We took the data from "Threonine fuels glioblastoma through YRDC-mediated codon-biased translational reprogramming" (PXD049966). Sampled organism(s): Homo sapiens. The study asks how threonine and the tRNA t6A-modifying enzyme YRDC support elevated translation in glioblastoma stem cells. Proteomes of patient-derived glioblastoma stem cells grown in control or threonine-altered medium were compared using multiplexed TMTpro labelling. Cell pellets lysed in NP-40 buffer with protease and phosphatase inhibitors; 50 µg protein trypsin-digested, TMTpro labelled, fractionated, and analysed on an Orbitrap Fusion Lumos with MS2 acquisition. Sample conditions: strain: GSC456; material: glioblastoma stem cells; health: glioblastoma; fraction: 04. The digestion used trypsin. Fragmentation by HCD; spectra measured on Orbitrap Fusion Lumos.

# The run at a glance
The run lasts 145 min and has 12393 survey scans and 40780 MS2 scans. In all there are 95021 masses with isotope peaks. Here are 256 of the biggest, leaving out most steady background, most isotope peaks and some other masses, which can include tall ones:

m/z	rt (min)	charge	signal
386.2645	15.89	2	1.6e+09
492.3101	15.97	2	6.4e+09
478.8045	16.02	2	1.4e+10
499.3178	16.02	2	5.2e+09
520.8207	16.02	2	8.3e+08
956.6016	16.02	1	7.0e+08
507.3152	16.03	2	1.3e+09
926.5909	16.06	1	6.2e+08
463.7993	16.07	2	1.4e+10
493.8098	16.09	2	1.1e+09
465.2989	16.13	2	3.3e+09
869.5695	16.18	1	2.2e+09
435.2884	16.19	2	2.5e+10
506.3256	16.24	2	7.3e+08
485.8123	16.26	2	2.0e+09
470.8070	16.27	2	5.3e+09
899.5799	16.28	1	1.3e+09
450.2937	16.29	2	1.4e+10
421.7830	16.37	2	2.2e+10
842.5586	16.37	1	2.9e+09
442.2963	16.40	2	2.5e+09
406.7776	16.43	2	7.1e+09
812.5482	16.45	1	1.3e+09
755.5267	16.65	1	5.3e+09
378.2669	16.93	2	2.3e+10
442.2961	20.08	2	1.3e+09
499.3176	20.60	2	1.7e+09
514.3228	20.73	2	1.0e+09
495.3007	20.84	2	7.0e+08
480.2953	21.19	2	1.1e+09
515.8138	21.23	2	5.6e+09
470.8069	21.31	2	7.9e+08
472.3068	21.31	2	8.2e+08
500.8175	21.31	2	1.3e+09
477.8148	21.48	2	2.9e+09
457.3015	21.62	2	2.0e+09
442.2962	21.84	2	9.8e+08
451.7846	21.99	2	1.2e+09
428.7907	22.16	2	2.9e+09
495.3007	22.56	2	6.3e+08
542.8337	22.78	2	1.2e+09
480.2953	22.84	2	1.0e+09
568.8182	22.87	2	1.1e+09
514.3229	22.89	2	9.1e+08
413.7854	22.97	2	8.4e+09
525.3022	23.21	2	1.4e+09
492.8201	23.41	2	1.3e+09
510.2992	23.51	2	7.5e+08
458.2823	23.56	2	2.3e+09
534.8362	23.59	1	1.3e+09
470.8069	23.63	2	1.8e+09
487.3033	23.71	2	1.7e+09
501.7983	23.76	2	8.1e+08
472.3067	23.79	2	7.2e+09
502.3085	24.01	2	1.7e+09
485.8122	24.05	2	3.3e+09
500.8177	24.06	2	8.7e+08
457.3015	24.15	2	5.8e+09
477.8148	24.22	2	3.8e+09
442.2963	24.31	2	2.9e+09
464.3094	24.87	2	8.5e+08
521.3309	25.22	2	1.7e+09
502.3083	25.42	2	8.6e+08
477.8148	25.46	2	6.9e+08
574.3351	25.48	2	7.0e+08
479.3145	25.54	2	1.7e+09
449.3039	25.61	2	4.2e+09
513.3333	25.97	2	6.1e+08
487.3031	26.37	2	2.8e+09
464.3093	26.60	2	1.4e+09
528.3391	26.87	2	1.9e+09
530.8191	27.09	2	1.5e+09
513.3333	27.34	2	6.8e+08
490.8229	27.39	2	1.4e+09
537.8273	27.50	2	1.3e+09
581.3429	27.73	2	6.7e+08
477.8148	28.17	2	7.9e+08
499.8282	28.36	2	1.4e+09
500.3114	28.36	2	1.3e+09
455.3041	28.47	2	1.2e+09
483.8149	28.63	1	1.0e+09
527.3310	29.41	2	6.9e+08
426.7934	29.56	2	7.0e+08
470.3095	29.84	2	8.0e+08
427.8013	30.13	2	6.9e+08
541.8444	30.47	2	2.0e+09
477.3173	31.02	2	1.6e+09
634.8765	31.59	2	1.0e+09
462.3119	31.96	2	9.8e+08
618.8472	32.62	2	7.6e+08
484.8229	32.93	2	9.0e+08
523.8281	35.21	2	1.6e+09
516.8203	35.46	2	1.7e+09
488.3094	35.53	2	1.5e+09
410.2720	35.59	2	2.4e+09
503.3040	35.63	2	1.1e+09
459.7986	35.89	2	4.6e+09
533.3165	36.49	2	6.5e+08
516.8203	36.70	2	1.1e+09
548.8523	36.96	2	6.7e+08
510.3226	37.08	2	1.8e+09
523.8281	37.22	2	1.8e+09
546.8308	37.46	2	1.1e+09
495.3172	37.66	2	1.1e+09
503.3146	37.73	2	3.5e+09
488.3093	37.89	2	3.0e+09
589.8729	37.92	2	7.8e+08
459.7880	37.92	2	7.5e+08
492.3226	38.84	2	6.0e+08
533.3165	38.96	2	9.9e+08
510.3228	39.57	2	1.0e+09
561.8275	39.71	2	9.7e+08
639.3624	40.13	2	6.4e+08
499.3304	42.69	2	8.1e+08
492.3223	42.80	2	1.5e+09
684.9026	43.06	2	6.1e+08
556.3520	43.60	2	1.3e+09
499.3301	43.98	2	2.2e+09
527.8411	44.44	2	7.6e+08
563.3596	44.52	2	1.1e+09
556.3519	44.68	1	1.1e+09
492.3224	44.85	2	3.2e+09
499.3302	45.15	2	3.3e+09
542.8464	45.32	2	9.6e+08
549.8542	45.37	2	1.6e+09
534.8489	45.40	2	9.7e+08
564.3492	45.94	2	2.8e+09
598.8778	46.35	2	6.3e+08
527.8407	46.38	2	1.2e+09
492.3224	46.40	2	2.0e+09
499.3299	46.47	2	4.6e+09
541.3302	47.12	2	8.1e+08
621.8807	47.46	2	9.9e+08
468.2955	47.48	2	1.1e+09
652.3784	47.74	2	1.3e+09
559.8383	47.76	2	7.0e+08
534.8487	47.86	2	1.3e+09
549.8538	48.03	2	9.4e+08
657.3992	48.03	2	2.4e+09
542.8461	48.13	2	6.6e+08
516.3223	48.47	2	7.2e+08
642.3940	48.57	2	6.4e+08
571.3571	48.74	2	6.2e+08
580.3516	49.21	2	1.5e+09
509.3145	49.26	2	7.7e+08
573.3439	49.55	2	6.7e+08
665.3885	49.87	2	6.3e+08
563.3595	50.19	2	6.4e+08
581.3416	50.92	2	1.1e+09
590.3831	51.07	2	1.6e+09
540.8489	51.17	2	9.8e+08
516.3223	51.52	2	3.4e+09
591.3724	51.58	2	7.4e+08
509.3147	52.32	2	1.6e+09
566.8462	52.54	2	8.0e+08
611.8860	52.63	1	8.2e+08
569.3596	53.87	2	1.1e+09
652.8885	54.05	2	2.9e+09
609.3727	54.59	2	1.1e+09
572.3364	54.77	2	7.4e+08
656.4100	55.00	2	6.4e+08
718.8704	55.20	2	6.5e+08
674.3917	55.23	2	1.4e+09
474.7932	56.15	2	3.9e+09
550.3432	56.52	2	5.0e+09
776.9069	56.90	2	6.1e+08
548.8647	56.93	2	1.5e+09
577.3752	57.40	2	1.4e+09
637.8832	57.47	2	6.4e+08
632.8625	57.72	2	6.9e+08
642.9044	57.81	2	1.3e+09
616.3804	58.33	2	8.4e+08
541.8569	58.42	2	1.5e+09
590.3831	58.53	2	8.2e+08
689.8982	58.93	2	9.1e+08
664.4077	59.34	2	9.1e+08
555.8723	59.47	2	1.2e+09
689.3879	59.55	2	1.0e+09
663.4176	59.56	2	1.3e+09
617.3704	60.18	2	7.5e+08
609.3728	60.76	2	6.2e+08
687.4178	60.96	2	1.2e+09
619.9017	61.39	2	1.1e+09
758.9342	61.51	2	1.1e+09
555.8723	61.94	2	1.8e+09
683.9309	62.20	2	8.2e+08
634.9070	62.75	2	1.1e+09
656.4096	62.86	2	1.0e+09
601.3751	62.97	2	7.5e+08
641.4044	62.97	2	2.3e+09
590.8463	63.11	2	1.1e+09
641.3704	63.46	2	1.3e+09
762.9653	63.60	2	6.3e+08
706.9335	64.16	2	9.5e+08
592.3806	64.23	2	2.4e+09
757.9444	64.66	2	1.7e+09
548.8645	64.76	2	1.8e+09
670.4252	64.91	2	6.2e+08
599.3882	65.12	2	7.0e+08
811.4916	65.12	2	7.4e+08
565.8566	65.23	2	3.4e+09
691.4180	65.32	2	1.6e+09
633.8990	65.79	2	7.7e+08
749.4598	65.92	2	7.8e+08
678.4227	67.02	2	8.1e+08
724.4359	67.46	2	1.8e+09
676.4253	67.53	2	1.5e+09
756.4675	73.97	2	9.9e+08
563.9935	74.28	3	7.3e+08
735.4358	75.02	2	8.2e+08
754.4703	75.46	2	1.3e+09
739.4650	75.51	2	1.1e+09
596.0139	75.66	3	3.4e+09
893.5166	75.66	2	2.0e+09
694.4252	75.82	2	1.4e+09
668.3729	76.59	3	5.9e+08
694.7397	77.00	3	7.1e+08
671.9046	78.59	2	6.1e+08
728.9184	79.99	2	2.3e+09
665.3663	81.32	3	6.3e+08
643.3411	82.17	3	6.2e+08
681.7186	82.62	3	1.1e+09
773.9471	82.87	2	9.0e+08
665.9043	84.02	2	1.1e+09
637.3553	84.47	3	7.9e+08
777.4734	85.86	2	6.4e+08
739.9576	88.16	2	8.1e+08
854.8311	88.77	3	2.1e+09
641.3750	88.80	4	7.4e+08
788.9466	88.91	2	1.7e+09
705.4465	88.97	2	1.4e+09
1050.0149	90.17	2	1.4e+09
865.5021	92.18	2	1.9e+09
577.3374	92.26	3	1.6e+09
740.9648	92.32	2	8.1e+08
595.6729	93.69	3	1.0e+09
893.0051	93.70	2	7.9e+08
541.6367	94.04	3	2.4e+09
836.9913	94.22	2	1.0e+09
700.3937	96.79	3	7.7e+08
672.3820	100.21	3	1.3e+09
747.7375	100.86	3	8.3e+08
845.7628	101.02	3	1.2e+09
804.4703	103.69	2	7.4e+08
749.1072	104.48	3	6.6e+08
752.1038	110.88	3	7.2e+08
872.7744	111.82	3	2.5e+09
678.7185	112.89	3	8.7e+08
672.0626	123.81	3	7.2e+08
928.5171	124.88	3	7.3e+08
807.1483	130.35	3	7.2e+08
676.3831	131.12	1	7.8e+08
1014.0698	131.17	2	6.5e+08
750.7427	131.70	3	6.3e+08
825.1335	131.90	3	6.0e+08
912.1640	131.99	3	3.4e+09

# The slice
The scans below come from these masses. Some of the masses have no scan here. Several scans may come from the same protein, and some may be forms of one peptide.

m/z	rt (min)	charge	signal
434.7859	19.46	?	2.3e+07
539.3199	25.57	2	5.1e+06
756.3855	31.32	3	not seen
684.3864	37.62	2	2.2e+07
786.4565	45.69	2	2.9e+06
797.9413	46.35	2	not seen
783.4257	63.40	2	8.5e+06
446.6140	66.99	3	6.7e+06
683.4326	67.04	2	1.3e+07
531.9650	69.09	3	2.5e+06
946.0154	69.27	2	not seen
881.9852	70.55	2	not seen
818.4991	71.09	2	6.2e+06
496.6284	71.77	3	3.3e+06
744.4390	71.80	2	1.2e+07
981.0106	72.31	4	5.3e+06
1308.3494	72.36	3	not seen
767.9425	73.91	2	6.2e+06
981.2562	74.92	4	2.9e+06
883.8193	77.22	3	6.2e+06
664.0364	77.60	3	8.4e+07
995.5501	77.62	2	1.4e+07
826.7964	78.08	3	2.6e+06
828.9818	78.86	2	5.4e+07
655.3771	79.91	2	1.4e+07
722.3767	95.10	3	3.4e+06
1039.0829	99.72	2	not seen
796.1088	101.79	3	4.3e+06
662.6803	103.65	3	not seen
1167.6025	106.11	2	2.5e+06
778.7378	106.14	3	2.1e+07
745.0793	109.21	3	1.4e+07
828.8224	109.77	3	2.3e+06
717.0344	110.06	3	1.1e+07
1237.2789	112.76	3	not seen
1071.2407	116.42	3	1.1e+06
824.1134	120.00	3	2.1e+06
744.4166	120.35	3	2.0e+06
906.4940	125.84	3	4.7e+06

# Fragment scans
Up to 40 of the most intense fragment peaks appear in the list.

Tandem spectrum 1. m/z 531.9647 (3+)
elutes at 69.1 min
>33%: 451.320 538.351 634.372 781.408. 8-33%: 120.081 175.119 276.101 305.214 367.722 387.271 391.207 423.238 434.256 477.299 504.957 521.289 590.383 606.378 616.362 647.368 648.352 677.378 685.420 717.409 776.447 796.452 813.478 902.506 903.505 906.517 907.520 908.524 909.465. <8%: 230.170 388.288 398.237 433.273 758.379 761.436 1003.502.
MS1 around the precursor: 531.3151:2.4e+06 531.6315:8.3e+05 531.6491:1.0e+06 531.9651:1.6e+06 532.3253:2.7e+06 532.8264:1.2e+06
Peak assignments:
mz,ion
538.351,y2
634.372,b3
451.320,y1
781.408,b4
685.420,y3
521.289,b2
120.081,Imm-F
909.465,b5
616.362,b3-H2O
813.478,y4
717.409,b4-CH4SO
796.452,y4-NH3
606.378,a3
434.256,b1
276.101,internal M(+15.99)Q
305.214,tag ion
398.237,y4-H2O++
Match: (+304.21)-ESLM(+15.99)QFSK(+304.21) (confidence 99%)
Protein: Regulator of nonsense transcripts 1 (UPF1, Q92900)

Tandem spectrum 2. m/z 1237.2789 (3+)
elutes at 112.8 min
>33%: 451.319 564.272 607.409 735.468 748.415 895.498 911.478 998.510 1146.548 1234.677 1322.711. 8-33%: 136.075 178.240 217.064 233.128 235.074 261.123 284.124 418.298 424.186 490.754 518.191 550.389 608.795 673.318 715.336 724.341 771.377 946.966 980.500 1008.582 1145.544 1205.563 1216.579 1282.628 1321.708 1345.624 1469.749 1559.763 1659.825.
Peak assignments: -
Match: no confident match

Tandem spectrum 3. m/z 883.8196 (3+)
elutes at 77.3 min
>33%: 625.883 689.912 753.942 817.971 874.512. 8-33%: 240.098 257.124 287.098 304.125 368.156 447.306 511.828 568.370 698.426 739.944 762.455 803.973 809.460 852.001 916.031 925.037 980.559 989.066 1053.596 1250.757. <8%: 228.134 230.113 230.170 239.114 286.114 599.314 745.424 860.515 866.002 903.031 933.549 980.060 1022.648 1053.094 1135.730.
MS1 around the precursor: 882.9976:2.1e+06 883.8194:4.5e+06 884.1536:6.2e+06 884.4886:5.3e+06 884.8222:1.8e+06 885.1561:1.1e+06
Peak assignments:
mz,ion
817.971,b9++
753.942,b8++
625.883,b6++
874.512,b10++
689.912,b7++
568.370,b5++
925.037,b11++
916.031,b11-H2O++
511.828,b4++
257.124,internal QQ
1053.596,b13++ iso1
989.066,b12++
1250.757,b6
980.559,b12-NH3++
809.460,b9-NH3++
304.125,y3
287.098,y3-NH3
447.306,b3++
1053.094,b13++
230.113,internal TQ
745.424,b8-NH3++
1022.648,b4
1135.730,b5
228.134,internal LN
866.002,b10-NH3++
980.060,b12-H2O++
286.114,y3-H2O
Match: (+304.21)-GK(+304.21)VEIDQQQLTQQQLNGN (confidence 99%)
Protein: PHD finger protein 6 (PHF6, Q8IWS0)

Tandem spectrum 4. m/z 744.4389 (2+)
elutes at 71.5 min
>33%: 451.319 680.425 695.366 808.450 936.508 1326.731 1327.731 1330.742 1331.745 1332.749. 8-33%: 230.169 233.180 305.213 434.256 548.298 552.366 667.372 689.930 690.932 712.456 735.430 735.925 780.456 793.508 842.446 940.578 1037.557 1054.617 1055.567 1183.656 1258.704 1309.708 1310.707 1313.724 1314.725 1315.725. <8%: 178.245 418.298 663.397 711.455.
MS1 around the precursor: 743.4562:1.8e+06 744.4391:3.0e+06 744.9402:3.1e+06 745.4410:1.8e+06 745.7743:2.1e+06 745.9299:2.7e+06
Peak assignments:
mz,ion
808.450,b4
680.425,y3
695.366,b3
936.508,b5
451.319,y1
552.366,y2
434.256,b1
735.925,precursor-NH3++
548.298,b2
1054.617,y6
793.508,y4
305.213,tag ion
1037.557,b6
667.372,a3
735.430,precursor-H2O++
940.578,y5
780.456,a4
663.397,y3-NH3
Match: (+304.21)-ENFLQTK(+304.21) (confidence 99%)
Protein: Large ribosomal subunit protein uL1m (MRPL1, Q9BYD6)

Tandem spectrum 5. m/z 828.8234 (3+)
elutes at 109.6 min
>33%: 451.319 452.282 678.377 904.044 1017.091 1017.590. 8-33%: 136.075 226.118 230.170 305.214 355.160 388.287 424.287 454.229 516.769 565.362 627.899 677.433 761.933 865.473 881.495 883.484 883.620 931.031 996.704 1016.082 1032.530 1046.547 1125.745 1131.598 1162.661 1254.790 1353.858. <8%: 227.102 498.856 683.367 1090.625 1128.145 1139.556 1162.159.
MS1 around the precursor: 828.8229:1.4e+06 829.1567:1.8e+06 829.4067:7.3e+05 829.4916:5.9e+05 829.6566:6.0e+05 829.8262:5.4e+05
Peak assignments:
mz,ion
452.282,b1
678.377,b3
1017.590,y12++ iso1
451.319,y1
904.044,y10++
1017.091,y12++
424.287,a1
305.214,tag ion
355.160,internal EPQ
1254.790,y5
883.620,y2
1353.858,y6
996.704,y3
226.118,internal PQ
1032.530,b6
454.229,internal PQEV
677.433,y6++
1125.745,y4
627.899,y5++
1131.598,b7
498.856,y3++
227.102,internal PE
Match: (+304.21)-FPEPQEVVEELK(+304.21)K(+304.21) (confidence 99%)
Protein: Selenoprotein H (SELENOH, Q8IZQ5)

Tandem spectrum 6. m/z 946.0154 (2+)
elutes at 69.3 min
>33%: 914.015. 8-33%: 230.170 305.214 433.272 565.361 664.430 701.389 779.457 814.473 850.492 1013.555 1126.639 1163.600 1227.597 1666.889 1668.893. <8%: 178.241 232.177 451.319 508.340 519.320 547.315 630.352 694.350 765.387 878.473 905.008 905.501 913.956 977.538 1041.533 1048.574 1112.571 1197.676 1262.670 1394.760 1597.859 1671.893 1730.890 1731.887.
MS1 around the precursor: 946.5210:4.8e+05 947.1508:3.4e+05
Peak assignments:
mz,ion
914.015,precursor-CH4SO++
664.430,y4
1013.555,y7
565.361,y3
1163.600,b8-CH4SO
850.492,y6
433.272,b1
1227.597,b8
814.473,b5-CH4SO
779.457,y5
1126.639,y8
701.389,b4-CH4SO
305.214,tag ion
1262.670,b9-CH4SO
878.473,b5
765.387,b4
547.315,b2
508.340,y2
519.320,a2
451.319,y1
1197.676,y9
1048.574,b7-CH4SO
1394.760,y11-CH4SO
977.538,b6-CH4SO
630.352,b3-CH4SO
1041.533,b6
1112.571,b7
694.350,b3
Match: (+304.21)-QNM(+15.99)ALYADVGGK(+304.21) (confidence 99%)
Protein: Translocon-associated protein subunit delta (SSR4, P51571)

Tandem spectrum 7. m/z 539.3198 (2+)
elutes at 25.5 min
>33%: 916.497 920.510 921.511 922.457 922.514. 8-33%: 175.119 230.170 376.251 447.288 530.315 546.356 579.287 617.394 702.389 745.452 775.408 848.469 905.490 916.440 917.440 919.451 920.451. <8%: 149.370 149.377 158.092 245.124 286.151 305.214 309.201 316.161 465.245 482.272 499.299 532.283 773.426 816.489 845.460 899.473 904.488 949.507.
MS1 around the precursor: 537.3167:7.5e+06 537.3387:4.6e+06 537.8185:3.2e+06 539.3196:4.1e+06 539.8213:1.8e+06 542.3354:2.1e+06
Peak assignments:
mz,ion
175.119,y1
546.356,b3
617.394,b4
702.389,y7
447.288,b2
530.315,precursor-H2O++
745.452,b5
376.251,b1
816.489,b6
158.092,y1-NH3
316.161,y3-NH3
245.124,y2-NH3
532.283,y5
305.214,tag ion
Match: (+304.21)-AAVAQASR (confidence 99%)
Protein: Unconventional myosin-XVIIIa (MYO18A, Q92614)

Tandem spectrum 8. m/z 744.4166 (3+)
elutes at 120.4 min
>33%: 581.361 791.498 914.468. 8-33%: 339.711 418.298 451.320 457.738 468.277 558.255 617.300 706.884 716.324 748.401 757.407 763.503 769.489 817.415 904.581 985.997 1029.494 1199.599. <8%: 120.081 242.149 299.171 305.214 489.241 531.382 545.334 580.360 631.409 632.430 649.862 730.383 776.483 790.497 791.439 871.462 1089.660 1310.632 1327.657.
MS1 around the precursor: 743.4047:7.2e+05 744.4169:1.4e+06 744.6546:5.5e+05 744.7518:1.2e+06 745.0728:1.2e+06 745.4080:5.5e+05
Peak assignments:
mz,ion
914.468,y8
581.361,b2
791.498,b4
1029.494,y9
1199.599,y11
904.581,b5
468.277,b1
457.738,y8++
817.415,y7
617.300,y5
763.503,a4
1327.657,y12
730.383,y6
489.241,y4
305.214,tag ion
1089.660,b7
299.171,internal IQG
1310.632,y12-NH3
242.149,internal IQ
Match: (+304.21)-YIPLIQGIDPSLQAENR (confidence 99%)
Protein: Disco-interacting protein 2 homolog A (DIP2A, Q14689)

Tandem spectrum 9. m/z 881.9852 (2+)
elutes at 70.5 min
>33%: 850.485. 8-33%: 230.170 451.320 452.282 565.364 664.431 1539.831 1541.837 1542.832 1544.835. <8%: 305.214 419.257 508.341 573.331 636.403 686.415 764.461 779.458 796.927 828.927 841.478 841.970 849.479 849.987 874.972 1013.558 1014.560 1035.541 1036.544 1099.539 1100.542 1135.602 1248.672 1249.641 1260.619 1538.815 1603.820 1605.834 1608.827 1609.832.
Relative to scan 6, this peptide measures about 128.06 Da lighter. Recurring here: that scan's y1, y2, y3, y4, y5 and y7. Moved by the same mass: that scan's b2 to 419.257 (b1 here), b8 to 1099.539 (b7 here).
Peak assignments:
mz,ion
565.364,y3
451.320,y1
664.431,y4
305.214,tag ion
419.257,b1
1014.560,y7 iso1
1013.558,y7
849.987,precursor-CH4SO++
1035.541,b7-CH4SO
686.415,b4-CH4SO
779.458,y5
1100.542,b7 iso1
573.331,b3-CH4SO
508.341,y2
849.479,b5-CH4SO
1099.539,b7
Match: (+304.21)-NM(+15.99)ALYADVGGK(+304.21) (confidence 99%)
Protein: Translocon-associated protein subunit delta (SSR4, P51571)

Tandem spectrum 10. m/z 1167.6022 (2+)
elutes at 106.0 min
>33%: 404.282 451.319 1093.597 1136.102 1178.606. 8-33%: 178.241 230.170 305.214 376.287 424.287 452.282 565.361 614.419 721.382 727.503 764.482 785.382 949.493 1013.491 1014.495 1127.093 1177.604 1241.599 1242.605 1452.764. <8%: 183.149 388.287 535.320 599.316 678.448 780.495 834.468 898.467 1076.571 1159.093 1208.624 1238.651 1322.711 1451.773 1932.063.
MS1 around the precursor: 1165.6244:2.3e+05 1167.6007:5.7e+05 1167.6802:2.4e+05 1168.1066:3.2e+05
Peak assignments:
mz,ion
1093.597,y7
1178.606,b8-CH4SO iso1
451.319,y1
305.214,tag ion
1242.605,b8 iso1
452.282,b1
1177.604,b8-CH4SO
565.361,y2
949.493,b6-CH4SO
424.287,a1
1241.599,b8
721.382,b4-CH4SO
785.382,b4
1014.495,b6 iso1
1013.491,b6
1076.571,y7-NH3
599.316,b2
678.448,y3
834.468,b5-CH4SO
1159.093,precursor-NH3++
898.467,b5
535.320,b2-CH4SO
1208.624,y8
Match: (+304.21)-FM(+15.99)ADIDLDPGC(+57.02)TLNK(+304.21) (confidence 99%)
Protein: Threonine--tRNA ligase 1, cytoplasmic (TARS1, P26639)

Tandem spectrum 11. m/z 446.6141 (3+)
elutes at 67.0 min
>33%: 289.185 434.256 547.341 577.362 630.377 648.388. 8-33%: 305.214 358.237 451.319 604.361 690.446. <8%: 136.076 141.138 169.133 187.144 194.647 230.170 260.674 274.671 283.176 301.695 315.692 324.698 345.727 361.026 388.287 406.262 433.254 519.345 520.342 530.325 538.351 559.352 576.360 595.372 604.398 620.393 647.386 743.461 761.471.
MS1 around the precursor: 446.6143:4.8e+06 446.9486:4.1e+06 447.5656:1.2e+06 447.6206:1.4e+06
Peak assignments:
mz,ion
577.362,y3
434.256,b1
648.388,b3
547.341,b2
630.377,b3-H2O
289.185,y3++
690.446,y4
305.214,tag ion
451.319,y1
519.345,a2
620.393,a3
520.342,y2
406.262,a1
260.674,y2++
559.352,y3-H2O
345.727,y4++
743.461,b4-H2O
761.471,b4
Match: (+304.21)-ELTIGS(-18.01)K(+304.21) (confidence 45%); alternatively (+304.21)-ELTLGS(-18.01)K(+304.21) (confidence 45%)
Protein: Protein S100-A6 (S100A6, P06703) (or a close relative)

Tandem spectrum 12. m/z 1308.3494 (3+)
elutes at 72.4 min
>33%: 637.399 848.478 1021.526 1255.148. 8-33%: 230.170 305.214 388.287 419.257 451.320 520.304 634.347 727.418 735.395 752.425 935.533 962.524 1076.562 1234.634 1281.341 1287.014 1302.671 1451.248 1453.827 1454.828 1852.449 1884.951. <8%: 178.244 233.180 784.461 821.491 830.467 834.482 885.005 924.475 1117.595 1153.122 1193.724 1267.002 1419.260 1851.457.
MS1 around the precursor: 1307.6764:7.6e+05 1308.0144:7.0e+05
Peak assignments:
mz,ion
1021.526,y6
637.399,y2
848.478,b5
727.418,y7++
735.395,b4
451.320,y1
752.425,y3
305.214,tag ion
1454.828,y7 iso1
634.347,b3
962.524,b6
1453.827,y7
1076.562,b7
419.257,b1
1234.634,b9
520.304,b2
935.533,y11++
924.475,y5
830.467,b5-H2O
885.005,y10++
834.482,y9++
Match: (+304.21)-NTNTINNGTQQQAQSM(+15.99)TTTIK(+304.21)PGDDWK(+304.21) as its M+2 isotope (confidence 95%)
Protein: Probable ATP-dependent RNA helicase DDX6 (DDX6, P26196)

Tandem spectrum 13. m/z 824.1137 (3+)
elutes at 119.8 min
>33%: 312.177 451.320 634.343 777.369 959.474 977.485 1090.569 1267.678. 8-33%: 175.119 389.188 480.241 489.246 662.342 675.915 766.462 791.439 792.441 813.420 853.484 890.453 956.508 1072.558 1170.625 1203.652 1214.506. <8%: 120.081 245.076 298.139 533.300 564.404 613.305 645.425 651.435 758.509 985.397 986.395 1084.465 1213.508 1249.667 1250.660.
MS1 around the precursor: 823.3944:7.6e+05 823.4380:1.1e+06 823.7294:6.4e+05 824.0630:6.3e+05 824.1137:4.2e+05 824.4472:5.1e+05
Peak assignments:
mz,ion
1267.678,y11
312.177,y2
959.474,b6-H2O
777.369,b4
977.485,b6
634.343,y11++
1090.569,b7
1203.652,b8
1072.558,b7-H2O
1170.625,y10
662.342,b3
890.453,b5
175.119,y1
813.420,y7
120.081,Imm-F
613.305,y5
533.300,b2
245.076,internal ED
1250.660,y11-NH3
1249.667,y11-H2O
Match: (+304.21)-NNEDISIIPPLFTVSVDHR (confidence 99%)
Protein: Translocon-associated protein subunit delta (SSR4, P51571)

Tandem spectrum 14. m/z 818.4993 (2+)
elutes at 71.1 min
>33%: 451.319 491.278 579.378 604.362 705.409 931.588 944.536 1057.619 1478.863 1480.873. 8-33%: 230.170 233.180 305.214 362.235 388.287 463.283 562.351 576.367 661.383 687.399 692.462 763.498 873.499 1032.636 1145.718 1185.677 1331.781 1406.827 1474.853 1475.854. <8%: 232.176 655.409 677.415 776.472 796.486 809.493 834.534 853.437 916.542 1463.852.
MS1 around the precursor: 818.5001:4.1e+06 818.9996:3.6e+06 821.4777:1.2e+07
Peak assignments:
mz,ion
931.588,y6
705.409,b4
451.319,y1
604.362,b3
944.536,b7
491.278,b2
579.378,y2
1057.619,b8
1032.636,y7
692.462,y3
873.499,b6
305.214,tag ion
763.498,y4
1185.677,b9
362.235,b1
576.367,a3
1145.718,y8
562.351,y2-NH3
463.283,a2
687.399,b4-H2O
809.493,precursor-H2O++
677.415,a4
916.542,a7
834.534,y5
Match: (+304.21)-GEITPAAIQK(+304.21) (confidence 99%)
Protein: Protein SSXT (SS18, Q15532)

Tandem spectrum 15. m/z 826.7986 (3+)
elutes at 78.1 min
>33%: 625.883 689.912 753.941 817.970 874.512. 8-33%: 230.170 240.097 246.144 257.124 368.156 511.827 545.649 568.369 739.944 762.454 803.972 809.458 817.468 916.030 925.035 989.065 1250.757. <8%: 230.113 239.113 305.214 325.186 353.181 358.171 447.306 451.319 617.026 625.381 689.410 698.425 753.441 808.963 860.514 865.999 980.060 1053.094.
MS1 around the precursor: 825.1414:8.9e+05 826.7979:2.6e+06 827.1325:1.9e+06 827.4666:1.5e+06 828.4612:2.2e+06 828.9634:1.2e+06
Relative to scan 3, this peptide measures about 171.06 Da lighter. The peaks in common include scan 3's b6++, b7++, b8++, b9++, b10++, b11++, b12++ and b13++.
Peak assignments:
mz,ion
817.970,b9++
753.941,b8++
874.512,b10++
625.883,b6++
689.912,b7++
568.369,b5++
511.827,b4++
916.030,b11-H2O++
925.035,b11++
257.124,internal QQ
246.144,y2
809.458,b9-NH3++
989.065,b12++
1250.757,b6
980.060,b12-H2O++
230.113,internal TQ
865.999,b10-NH3++
447.306,b3++
808.963,b9-H2O++
305.214,tag ion
1053.094,b13++
358.171,internal TQQ
Match: (+304.21)-GK(+304.21)VEIDQQQLTQQQLN (confidence 99%)
Protein: PHD finger protein 6 (PHF6, Q8IWS0)

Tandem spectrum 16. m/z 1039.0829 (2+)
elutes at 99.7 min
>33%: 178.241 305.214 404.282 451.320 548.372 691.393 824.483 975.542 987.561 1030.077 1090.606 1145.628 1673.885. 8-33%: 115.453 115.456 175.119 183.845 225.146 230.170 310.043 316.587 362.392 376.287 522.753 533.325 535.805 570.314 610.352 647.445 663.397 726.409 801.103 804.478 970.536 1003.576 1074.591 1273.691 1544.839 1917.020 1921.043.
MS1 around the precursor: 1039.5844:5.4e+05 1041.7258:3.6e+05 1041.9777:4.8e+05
Peak assignments:
mz,ion
987.561,y9
404.282,b1
1090.606,b8
1673.885,y16
1145.628,y11
305.214,tag ion
1030.077,precursor-H2O++
691.393,b4
533.325,b2
1074.591,y10
804.478,b5
1003.576,b7
1544.839,y15
1273.691,y12
970.536,y9-NH3
376.287,a1
175.119,y1
663.397,a4
Match: (+304.21)-VEGTLQASPPGYLTALR (confidence 99%)
Protein: Ectonucleoside triphosphate diphosphohydrolase 6 (ENTPD6, O75354)

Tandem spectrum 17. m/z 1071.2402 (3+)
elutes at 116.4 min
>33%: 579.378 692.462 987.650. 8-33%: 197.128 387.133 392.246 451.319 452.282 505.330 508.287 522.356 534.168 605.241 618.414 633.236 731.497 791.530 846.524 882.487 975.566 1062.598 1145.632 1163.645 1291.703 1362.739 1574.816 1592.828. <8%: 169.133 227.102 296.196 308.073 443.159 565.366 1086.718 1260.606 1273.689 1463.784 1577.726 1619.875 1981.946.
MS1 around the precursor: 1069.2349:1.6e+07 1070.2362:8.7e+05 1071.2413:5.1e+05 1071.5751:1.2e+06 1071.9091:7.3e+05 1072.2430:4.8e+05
Peak assignments:
mz,ion
987.650,y7
579.378,y3
692.462,y4
731.497,b4
451.319,y1
618.414,b3
846.524,b5
633.236,internal PEC(+57.02)M(+15.99)V
975.566,b6
791.530,y5
534.168,internal PEC(+57.02)M(+15.99)
387.133,internal PEC(+57.02)
1362.739,b10
1291.703,b9
1592.828,b12
505.330,b2
522.356,y2
1163.645,b8
1574.816,b12-H2O
1062.598,b7
197.128,internal VP
1145.632,b8-H2O
392.246,b1
296.196,internal VPV
1463.784,b11
1619.875,y12
227.102,internal EP
1273.689,b9-H2O
1086.718,y8
169.133,internal VP-CO
308.073,internal C(+57.02)M(+15.99)
Match: (+304.21)-SILIDESTQATEPEC(+57.02)M(+15.99)VPVVLGAK(+304.21) (confidence 99%)
Protein: Regulator of nonsense transcripts 1 (UPF1, Q92900)

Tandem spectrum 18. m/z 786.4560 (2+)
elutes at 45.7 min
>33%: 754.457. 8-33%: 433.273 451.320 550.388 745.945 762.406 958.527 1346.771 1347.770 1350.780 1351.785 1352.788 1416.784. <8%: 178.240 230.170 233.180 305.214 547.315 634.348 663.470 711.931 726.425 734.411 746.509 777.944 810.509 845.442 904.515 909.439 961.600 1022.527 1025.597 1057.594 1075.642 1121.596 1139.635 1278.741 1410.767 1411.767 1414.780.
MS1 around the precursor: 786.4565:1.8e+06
Peak assignments:
mz,ion
754.457,precursor-CH4SO++
451.320,y1
550.388,y2
958.527,b6-CH4SO
433.273,b1
762.406,b4
1057.594,b7-CH4SO
845.442,b5-CH4SO
1121.596,b7
746.509,y4-CH4SO
547.315,b2
1075.642,y7-CH4SO
777.944,precursor-NH3++
1022.527,b6
909.439,b5
961.600,y6-CH4SO
305.214,tag ion
634.348,b3
663.470,y3
810.509,y4
734.411,a4
1025.597,y6
1139.635,y7
Match: (+304.21)-QNSQM(+15.99)IVK(+304.21) (confidence 99%)
Protein: Unconventional myosin-XVIIIa (MYO18A, Q92614)

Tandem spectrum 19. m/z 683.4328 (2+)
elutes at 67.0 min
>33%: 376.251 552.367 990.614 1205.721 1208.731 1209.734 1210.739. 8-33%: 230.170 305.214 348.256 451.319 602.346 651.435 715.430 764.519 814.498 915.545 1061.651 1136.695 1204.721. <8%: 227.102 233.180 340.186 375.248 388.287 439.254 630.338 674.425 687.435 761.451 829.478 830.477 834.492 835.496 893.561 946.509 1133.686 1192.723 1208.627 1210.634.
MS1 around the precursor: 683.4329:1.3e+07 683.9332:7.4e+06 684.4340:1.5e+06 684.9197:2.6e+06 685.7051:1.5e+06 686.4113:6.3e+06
Peak assignments:
mz,ion
990.614,y6
376.251,b1
552.367,y2
451.319,y1
348.256,a1
814.498,b5
651.435,y3
715.430,b4
305.214,tag ion
602.346,b3
764.519,y4
915.545,b6
340.186,internal PEL
674.425,precursor-H2O++
893.561,y5
227.102,internal PE
439.254,internal PELV
687.435,a4
Match: (+304.21)-APELVTK(+304.21) (confidence 99%)
Protein: Unconventional myosin-XVIIIa (MYO18A, Q92614)

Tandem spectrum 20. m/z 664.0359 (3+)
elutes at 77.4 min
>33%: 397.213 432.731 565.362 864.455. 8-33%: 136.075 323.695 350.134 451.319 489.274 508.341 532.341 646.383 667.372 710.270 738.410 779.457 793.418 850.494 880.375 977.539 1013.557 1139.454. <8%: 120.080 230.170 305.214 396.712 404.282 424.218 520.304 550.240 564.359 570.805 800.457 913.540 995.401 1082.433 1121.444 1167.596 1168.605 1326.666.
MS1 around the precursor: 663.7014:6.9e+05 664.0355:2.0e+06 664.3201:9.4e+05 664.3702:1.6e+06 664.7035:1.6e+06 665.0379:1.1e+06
Compared with scan 6, the neutral mass is about 99.07 Da heavier. Recurring here: scan 6's y1, y2, y3, y5, y6 and y7. Shifted by that mass: that scan's b1 to 532.341 (b2 here), b2 to 646.383 (b3 here), b3 to 793.418 (b4 here), b4 to 864.455 (b5 here), b5 to 977.539 (b6 here).
Peak assignments:
mz,ion
565.362,y3
864.455,b5
977.539,b6
508.341,y2
779.457,y5
646.383,b3
136.075,Imm-Y
850.494,y6
451.319,y1
350.134,internal YAD
1013.557,y7
532.341,b2
793.418,b4
404.282,b1
800.457,b5-CH4SO
913.540,b6-CH4SO
1326.666,b9
305.214,tag ion
Match: (+304.21)-VQNM(+15.99)ALYADVGGK(+304.21) (confidence 99%)
Protein: Translocon-associated protein subunit delta (SSR4, P51571)
Likely interfering peptide: (+304.21)-GSAFAIGSDGLC(+57.02)C(+57.02)QSR, 3+, precursor 663.98. Ions: b3 520.304, y4 550.240, b4 667.372, y5 710.270, b5 738.410, y7 880.375, y8 995.401, y9 1082.433, y10 1139.454, b10 1167.596

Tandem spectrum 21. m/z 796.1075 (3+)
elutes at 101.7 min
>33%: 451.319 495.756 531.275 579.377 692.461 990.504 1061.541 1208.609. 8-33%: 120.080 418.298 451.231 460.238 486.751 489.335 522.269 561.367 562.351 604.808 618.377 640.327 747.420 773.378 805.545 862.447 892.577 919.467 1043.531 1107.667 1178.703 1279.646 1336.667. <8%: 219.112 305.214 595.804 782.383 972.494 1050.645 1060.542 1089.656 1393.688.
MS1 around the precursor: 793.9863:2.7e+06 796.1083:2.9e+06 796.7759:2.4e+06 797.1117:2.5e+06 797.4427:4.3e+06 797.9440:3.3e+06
Peak assignments:
mz,ion
579.377,y2
1061.541,b8
451.319,y1
692.461,y3
990.504,b7
1208.609,b9
120.080,Imm-F
747.420,b4
562.351,y2-NH3
1279.646,b10
618.377,b3
1107.667,y8
418.298,b1
919.467,b6
805.545,y4
892.577,y5
862.447,b5
1043.531,b8-H2O
489.335,b2
561.367,y2-H2O
1178.703,y9
1336.667,b11
305.214,tag ion
972.494,b7-H2O
219.112,internal AF
1050.645,y7
1089.656,y8-H2O
1393.688,b12
Match: (+304.21)-IAEEN(+0.98)GAAFAGGTSLIQK(+304.21) (confidence 99%)
Protein: Large ribosomal subunit protein uL1m (MRPL1, Q9BYD6)

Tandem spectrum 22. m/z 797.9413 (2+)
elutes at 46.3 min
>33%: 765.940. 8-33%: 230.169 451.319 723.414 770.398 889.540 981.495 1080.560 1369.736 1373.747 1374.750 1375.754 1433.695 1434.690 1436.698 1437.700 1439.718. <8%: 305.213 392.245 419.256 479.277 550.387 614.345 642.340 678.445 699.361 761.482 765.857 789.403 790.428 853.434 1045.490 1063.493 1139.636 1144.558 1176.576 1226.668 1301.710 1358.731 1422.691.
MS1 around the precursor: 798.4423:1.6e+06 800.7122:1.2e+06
Peak assignments:
mz,ion
765.940,precursor-CH4SO++
451.319,y1
770.398,b5
981.495,b7-CH4SO
889.540,y6-CH4SO
1080.560,b8-CH4SO
392.245,b1
642.340,b3
550.387,y2
761.482,y4-CH4SO
1045.490,b7
853.434,b6-CH4SO
614.345,a3
699.361,b4
1144.558,b8
479.277,b2
305.213,tag ion
678.445,y3
1139.636,y8-CH4SO
Match: (+304.21)-SSYGAM(+15.99)QVK(+304.21) (confidence 99%)
Protein: Terminal nucleotidyltransferase 4B (TENT4B, Q8NDF8) (or a close relative)

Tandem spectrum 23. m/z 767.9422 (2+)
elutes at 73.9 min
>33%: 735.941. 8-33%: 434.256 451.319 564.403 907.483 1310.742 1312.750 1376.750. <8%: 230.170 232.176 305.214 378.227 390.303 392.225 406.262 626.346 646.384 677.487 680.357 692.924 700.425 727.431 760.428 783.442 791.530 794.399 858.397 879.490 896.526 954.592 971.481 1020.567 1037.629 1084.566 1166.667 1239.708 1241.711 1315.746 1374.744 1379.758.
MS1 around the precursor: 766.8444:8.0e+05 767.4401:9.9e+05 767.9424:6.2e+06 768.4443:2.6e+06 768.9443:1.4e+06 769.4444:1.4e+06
Peak assignments:
mz,ion
735.941,precursor-CH4SO++
451.319,y1
564.403,y2
907.483,b5-CH4SO
434.256,b1
1020.567,b6-CH4SO
794.399,b4-CH4SO
971.481,b5
1037.629,y6-CH4SO
305.214,tag ion
858.397,b4
791.530,y4
954.592,y5
677.487,y3
1084.566,b6
406.262,a1
680.357,b3-CH4SO
Match: (+304.21)-EM(+15.99)YNILK(+304.21) (confidence 99%)
Protein: Threonine--tRNA ligase 1, cytoplasmic (TARS1, P26639)

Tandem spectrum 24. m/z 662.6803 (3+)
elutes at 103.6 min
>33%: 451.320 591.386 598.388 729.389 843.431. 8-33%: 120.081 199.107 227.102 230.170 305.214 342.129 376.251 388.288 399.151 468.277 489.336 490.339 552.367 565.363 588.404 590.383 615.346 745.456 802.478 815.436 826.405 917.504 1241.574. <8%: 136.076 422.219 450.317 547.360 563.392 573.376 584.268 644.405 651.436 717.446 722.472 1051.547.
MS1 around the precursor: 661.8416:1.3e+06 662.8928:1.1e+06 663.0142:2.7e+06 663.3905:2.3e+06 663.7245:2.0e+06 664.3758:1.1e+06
Peak assignments:
mz,ion
451.320,y1
843.431,b4
598.388,y2
729.389,b3
468.277,b1
120.081,Imm-F
917.504,y5
342.129,internal PED
802.478,y4
615.346,b2
305.214,tag ion
227.102,internal PE
399.151,internal PEDG
826.405,b4-NH3
745.456,y3
199.107,internal PE-CO
815.436,a4
1241.574,b8
136.076,Imm-Y
Match: (+304.21)-YFNNPEDGFFK(+304.21) (confidence 99%)
Protein: ER membrane protein complex subunit 3 (EMC3, Q9P0I2)

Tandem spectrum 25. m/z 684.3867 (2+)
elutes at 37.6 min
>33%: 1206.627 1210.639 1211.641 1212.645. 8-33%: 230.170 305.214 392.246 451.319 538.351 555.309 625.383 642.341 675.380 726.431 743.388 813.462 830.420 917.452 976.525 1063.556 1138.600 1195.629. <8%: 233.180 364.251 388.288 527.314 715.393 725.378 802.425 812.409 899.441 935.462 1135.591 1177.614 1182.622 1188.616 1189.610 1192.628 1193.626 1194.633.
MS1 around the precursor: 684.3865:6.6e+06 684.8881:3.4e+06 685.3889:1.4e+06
Peak assignments:
mz,ion
392.246,b1
625.383,y3
813.462,y5
976.525,y6
451.319,y1
538.351,y2
743.388,b4
642.341,b3
305.214,tag ion
830.420,b5
555.309,b2
726.431,y4
917.452,b6
675.380,precursor-H2O++
527.314,a2
899.441,b6-H2O
812.409,b5-H2O
715.393,a4
364.251,a1
725.378,b4-H2O
802.425,a5
Match: (+304.21)-SYSTSSK(+304.21) (confidence 99%)
Protein: EKC/KEOPS complex subunit TP53RK (TP53RK, Q96S44)

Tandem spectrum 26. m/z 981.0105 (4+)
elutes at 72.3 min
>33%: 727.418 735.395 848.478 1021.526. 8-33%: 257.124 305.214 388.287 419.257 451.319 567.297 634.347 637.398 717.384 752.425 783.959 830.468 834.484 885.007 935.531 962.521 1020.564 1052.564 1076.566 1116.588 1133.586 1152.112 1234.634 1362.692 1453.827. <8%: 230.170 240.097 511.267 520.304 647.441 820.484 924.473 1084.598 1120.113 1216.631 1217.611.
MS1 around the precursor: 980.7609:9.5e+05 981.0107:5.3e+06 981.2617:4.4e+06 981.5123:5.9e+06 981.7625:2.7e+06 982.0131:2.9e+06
Peak assignments:
mz,ion
1021.526,y6
848.478,b5
727.418,y7++
735.395,b4
962.521,b6
637.398,y2
1076.566,b7
634.347,b3
1234.634,b9
451.319,y1
1052.564,y13++
752.425,y3
935.531,y11++
885.007,y10++
834.484,y9++
1362.692,b10
1020.564,y13-CH4SO++
305.214,tag ion
1133.586,b8
419.257,b1
1453.827,y7
783.959,y8++
1152.112,y15++
257.124,internal QQ
830.468,b5-H2O
717.384,b4-H2O
1116.588,y14++
1084.598,y14-CH4SO++
820.484,a5
924.473,y5
520.304,b2
511.267,y6++
1217.611,b9-NH3
647.441,internal TIK(+304.21)
1120.113,y15-CH4SO++
1216.631,b9-H2O
Match: (+304.21)-NTNTINNGTQQQAQSM(+15.99)TTTIK(+304.21)PGDDWK(+304.21) (confidence 99%)
Protein: Probable ATP-dependent RNA helicase DDX6 (DDX6, P26196)

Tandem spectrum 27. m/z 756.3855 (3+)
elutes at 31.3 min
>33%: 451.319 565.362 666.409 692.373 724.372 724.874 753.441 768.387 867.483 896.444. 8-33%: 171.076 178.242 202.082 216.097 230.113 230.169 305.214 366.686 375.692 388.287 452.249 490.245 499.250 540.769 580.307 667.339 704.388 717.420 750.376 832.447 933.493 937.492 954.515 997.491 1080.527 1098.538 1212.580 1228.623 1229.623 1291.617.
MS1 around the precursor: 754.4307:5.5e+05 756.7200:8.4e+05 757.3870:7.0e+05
Peak assignments:
mz,ion
565.362,y2
451.319,y1
666.409,y3
896.444,b5
753.441,y4
768.387,b4
867.483,y5
580.307,b2
997.491,b6
832.447,b5-CH4SO
954.515,y6
667.339,b3
216.097,internal QS
452.249,b1
1098.538,b7
305.214,tag ion
1212.580,b8
750.376,y11++
937.492,y6-NH3
704.388,b4-CH4SO
230.113,internal TQ
1080.527,b7-H2O
202.082,internal SN
933.493,b6-CH4SO
Match: (+304.21)-M(+15.99)QSTQTTNTSNSTNK(+304.21) (confidence 99%)
Protein: Terminal nucleotidyltransferase 4B (TENT4B, Q8NDF8)

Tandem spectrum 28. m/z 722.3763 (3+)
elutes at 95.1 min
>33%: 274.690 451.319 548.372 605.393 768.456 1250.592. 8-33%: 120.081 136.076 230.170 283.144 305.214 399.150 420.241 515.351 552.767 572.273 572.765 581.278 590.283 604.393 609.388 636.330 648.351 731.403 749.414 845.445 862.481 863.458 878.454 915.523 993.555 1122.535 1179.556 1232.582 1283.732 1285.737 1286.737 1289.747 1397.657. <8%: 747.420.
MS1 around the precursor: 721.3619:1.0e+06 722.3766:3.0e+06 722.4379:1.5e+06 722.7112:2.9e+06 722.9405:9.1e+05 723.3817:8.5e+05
Peak assignments:
mz,ion
605.393,y3
548.372,y2
451.319,y1
768.456,y4
274.690,y2++
1250.592,b9
120.081,Imm-F
136.076,Imm-Y
305.214,tag ion
749.414,b3
636.330,b2
1397.657,b10
863.458,b4
845.445,b4-H2O
1179.556,b8
731.403,b3-H2O
915.523,y5
1232.582,b9-H2O
1122.535,b7
Match: (+304.21)-W(+15.99)ELNSGDGAFYGPK(+304.21) (confidence 75%)
Protein: Threonine--tRNA ligase 1, cytoplasmic (TARS1, P26639), if the peptide is right

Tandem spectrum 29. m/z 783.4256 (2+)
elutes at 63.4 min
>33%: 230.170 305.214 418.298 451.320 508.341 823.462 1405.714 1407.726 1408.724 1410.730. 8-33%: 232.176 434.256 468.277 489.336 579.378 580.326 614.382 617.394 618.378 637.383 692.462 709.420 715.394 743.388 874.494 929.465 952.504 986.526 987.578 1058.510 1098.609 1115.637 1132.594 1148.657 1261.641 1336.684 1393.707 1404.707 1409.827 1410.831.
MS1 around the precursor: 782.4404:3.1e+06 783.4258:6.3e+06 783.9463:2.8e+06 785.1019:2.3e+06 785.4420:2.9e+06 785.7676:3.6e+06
Peak assignments:
mz,ion
451.320,y1
305.214,tag ion
508.341,y2
823.462,y4
1058.510,b6
743.388,b4
637.383,y3
929.465,b5
580.326,b3
715.394,a4
986.526,y5
Match: (+304.21)-SSTYWEGK(+304.21) (confidence 99%)
Protein: Threonine--tRNA ligase 1, cytoplasmic (TARS1, P26639)

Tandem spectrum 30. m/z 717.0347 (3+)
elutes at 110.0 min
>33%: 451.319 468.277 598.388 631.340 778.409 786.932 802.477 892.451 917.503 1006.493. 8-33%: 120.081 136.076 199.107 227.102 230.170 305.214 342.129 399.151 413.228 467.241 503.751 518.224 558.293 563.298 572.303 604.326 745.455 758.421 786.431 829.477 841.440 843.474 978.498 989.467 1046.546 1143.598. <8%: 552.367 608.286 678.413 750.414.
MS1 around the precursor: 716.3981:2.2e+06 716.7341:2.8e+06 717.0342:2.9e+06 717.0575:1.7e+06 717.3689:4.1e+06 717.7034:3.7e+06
Relative to scan 24, this peptide measures about 163.06 Da heavier. The peaks in common include scan 24's b1, y1, y2, y3, y4 and y5. Shifted by that mass: scan 24's b2 to 778.409 (b3 here), b3 to 892.451 (b4 here), b4 to 1006.493 (b5 here).
Peak assignments:
mz,ion
598.388,y2
1006.493,b5
451.319,y1
892.451,b4
631.340,b2
468.277,b1
778.409,b3
917.503,y5
802.477,y4
342.129,internal PED
120.081,Imm-F
745.455,y3
989.467,b5-NH3
399.151,internal PEDG
227.102,internal PE
199.107,internal PE-CO
978.498,a5
572.303,y7++
305.214,tag ion
136.076,Imm-Y
563.298,y7-H2O++
1046.546,y6
1143.598,y7
750.414,a3
Match: (+304.21)-YYFNNPEDGFFK(+304.21) (confidence 99%)
Protein: ER membrane protein complex subunit 3 (EMC3, Q9P0I2)

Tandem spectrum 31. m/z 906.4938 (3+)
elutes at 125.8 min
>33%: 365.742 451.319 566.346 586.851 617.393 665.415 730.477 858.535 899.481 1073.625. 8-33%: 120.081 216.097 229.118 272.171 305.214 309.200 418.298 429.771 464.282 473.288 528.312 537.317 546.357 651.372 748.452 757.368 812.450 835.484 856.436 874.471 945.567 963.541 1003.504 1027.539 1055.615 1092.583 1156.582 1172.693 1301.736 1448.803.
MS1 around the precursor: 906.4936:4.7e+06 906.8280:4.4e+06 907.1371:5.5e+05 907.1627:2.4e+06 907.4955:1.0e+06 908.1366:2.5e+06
Peak assignments:
mz,ion
566.346,y2
730.477,b4
451.319,y1
858.535,b5
617.393,b3
665.415,y3
1073.625,b7
899.481,y5
835.484,y5-CH4SO
1301.736,b9
1172.693,b8
546.357,b2
945.567,b6
812.450,y4
748.452,y4-CH4SO
418.298,b1
216.097,internal QS
1156.582,y7
1448.803,b10
120.081,Imm-F
1092.583,y7-CH4SO
1027.539,y6
1055.615,b7-H2O
229.118,internal VE
963.541,y6-CH4SO
305.214,tag ion
Match: (+304.21)-LQALQSQVEFLEQSM(+15.99)VDK(+304.21) (confidence 99%)
Protein: Unconventional myosin-XVIIIa (MYO18A, Q92614)

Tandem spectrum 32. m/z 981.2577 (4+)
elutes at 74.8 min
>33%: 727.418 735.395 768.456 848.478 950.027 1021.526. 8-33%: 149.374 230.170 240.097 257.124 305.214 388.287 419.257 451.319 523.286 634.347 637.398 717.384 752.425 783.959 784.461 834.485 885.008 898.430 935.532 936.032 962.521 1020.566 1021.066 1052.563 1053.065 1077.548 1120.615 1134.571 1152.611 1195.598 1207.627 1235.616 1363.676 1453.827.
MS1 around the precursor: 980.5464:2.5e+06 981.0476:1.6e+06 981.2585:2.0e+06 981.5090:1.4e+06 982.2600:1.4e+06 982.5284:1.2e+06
Relative to scan 26, this peptide measures about 0.99 Da heavier. The peaks in common include scan 26's y6, y7, y7++, y8++, y9++, y10++, y11++ and y13++. Shifted by that mass: scan 26's b7 to 1077.548, b8 to 1134.571, b9 to 1235.616, b10 to 1363.676.
Peak assignments:
mz,ion
1021.526,y6
848.478,b5
727.418,y7++
735.395,b4
637.398,y2
1077.548,b7
451.319,y1
962.521,b6
634.347,b3
1053.065,y13++ iso1
936.032,y11++ iso1
1235.616,b9
752.425,y3
305.214,tag ion
834.485,y9++
1363.676,b10
1134.571,b8
1021.066,y13-CH4SO++ iso1
1453.827,y7
419.257,b1
784.461,y8++ iso1
257.124,internal QQ
885.008,y10++
717.384,b4-H2O
1052.563,y13++
935.532,y11++
783.959,y8++
1207.627,y16-NH3++
1020.566,y13-CH4SO++
Match: (+304.21)-NTNTINN(+0.98)GTQQQAQSM(+15.99)TTTIK(+304.21)PGDDWK(+304.21) (confidence 99%)
Protein: Probable ATP-dependent RNA helicase DDX6 (DDX6, P26196)

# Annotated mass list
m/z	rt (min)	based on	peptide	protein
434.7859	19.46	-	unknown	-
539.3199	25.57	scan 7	(+304.21)-AAVAQASR	MYO18A
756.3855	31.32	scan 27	(+304.21)-M(+15.99)QSTQTTNTSNSTNK(+304.21)	TENT4B
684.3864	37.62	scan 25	(+304.21)-SYSTSSK(+304.21)	TP53RK
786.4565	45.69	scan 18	(+304.21)-QNSQM(+15.99)IVK(+304.21)	MYO18A
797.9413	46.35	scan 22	(+304.21)-SSYGAM(+15.99)QVK(+304.21)	TENT4B (or a close relative)
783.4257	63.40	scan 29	(+304.21)-SSTYWEGK(+304.21)	TARS1
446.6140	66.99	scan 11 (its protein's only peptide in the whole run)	(+304.21)-ELTIGS(-18.01)K(+304.21) (I or L uncertain)	S100A6 (or a close relative) (rests on one peptide)
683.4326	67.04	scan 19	(+304.21)-APELVTK(+304.21)	MYO18A
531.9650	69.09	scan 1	(+304.21)-ESLM(+15.99)QFSK(+304.21)	UPF1
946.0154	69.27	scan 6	(+304.21)-QNM(+15.99)ALYADVGGK(+304.21)	SSR4
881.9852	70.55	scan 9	(+304.21)-NM(+15.99)ALYADVGGK(+304.21)	SSR4
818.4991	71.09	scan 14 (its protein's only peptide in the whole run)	(+304.21)-GEITPAAIQK(+304.21)	SS18 (rests on one peptide)
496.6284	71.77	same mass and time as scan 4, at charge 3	(+304.21)-ENFLQTK(+304.21)	MRPL1
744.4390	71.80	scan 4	(+304.21)-ENFLQTK(+304.21)	MRPL1
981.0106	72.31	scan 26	(+304.21)-NTNTINNGTQQQAQSM(+15.99)TTTIK(+304.21)PGDDWK(+304.21)	DDX6
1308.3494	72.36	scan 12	(+304.21)-NTNTINNGTQQQAQSM(+15.99)TTTIK(+304.21)PGDDWK(+304.21) as its M+2 isotope	DDX6
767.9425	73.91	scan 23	(+304.21)-EM(+15.99)YNILK(+304.21)	TARS1
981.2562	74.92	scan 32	(+304.21)-NTNTINN(+0.98)GTQQQAQSM(+15.99)TTTIK(+304.21)PGDDWK(+304.21)	DDX6
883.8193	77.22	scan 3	(+304.21)-GK(+304.21)VEIDQQQLTQQQLNGN	PHF6
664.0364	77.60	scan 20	(+304.21)-VQNM(+15.99)ALYADVGGK(+304.21)	SSR4
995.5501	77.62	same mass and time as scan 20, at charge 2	(+304.21)-VQNM(+15.99)ALYADVGGK(+304.21)	SSR4
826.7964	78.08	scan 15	(+304.21)-GK(+304.21)VEIDQQQLTQQQLN	PHF6
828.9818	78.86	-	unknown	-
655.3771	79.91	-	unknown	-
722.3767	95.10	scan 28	(+304.21)-W(+15.99)ELNSGDGAFYGPK(+304.21) (uncertain)	TARS1, if the peptide is right
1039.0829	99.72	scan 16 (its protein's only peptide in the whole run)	(+304.21)-VEGTLQASPPGYLTALR	ENTPD6 (rests on one peptide)
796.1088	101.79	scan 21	(+304.21)-IAEEN(+0.98)GAAFAGGTSLIQK(+304.21)	MRPL1
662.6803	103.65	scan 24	(+304.21)-YFNNPEDGFFK(+304.21)	EMC3
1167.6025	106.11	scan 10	(+304.21)-FM(+15.99)ADIDLDPGC(+57.02)TLNK(+304.21)	TARS1
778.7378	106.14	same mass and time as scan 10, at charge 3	(+304.21)-FM(+15.99)ADIDLDPGC(+57.02)TLNK(+304.21)	TARS1
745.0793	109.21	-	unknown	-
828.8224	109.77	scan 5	(+304.21)-FPEPQEVVEELK(+304.21)K(+304.21)	SELENOH
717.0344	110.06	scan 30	(+304.21)-YYFNNPEDGFFK(+304.21)	EMC3
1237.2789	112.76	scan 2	unknown	-
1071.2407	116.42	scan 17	(+304.21)-SILIDESTQATEPEC(+57.02)M(+15.99)VPVVLGAK(+304.21)	UPF1
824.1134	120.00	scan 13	(+304.21)-NNEDISIIPPLFTVSVDHR	SSR4
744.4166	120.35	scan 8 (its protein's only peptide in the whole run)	(+304.21)-YIPLIQGIDPSLQAENR	DIP2A (rests on one peptide)
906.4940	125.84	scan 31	(+304.21)-LQALQSQVEFLEQSM(+15.99)VDK(+304.21)	MYO18A

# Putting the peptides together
- Scans 1 and 17: 2 peptides of Regulator of nonsense transcripts 1 (UPF1, Q92900). These scans cover residues 643-666 and 919-926 of its 1129 residues.
- Scans 3 and 15: 2 peptides of PHD finger protein 6 (PHF6, Q8IWS0). These scans cover residues 348-365 of its 365 residues.
- Scans 4 and 21: 2 peptides of Large ribosomal subunit protein uL1m (MRPL1, Q9BYD6). These scans cover residues 169-186 and 250-256 of its 325 residues.
- Scans 6, 9, 13 and 20: 4 peptides of Translocon-associated protein subunit delta (SSR4, P51571). These scans cover residues 61-73 and 121-139 of its 173 residues.
- Scans 7, 18, 19 and 31: 4 peptides of Unconventional myosin-XVIIIa (MYO18A, Q92614). These scans cover residues 130-137, 193-199, 1764-1771 and 1797-1814 of its 2054 residues.
- Scans 10, 23 and 29: 3 peptides of Threonine--tRNA ligase 1, cytoplasmic (TARS1, P26639). These scans cover residues 59-65, 281-288 and 646-660 of its 723 residues. Scan 28 may belong here too.
- Scans 22 and 27: 2 peptides of Terminal nucleotidyltransferase 4B (TENT4B, Q8NDF8). These scans cover residues 373-381 and 498-512 of its 572 residues. 1 of the peptides could also come from a close relative.
- Scans 24 and 30: 2 peptides of ER membrane protein complex subunit 3 (EMC3, Q9P0I2). These scans cover residues 78-89 of its 261 residues.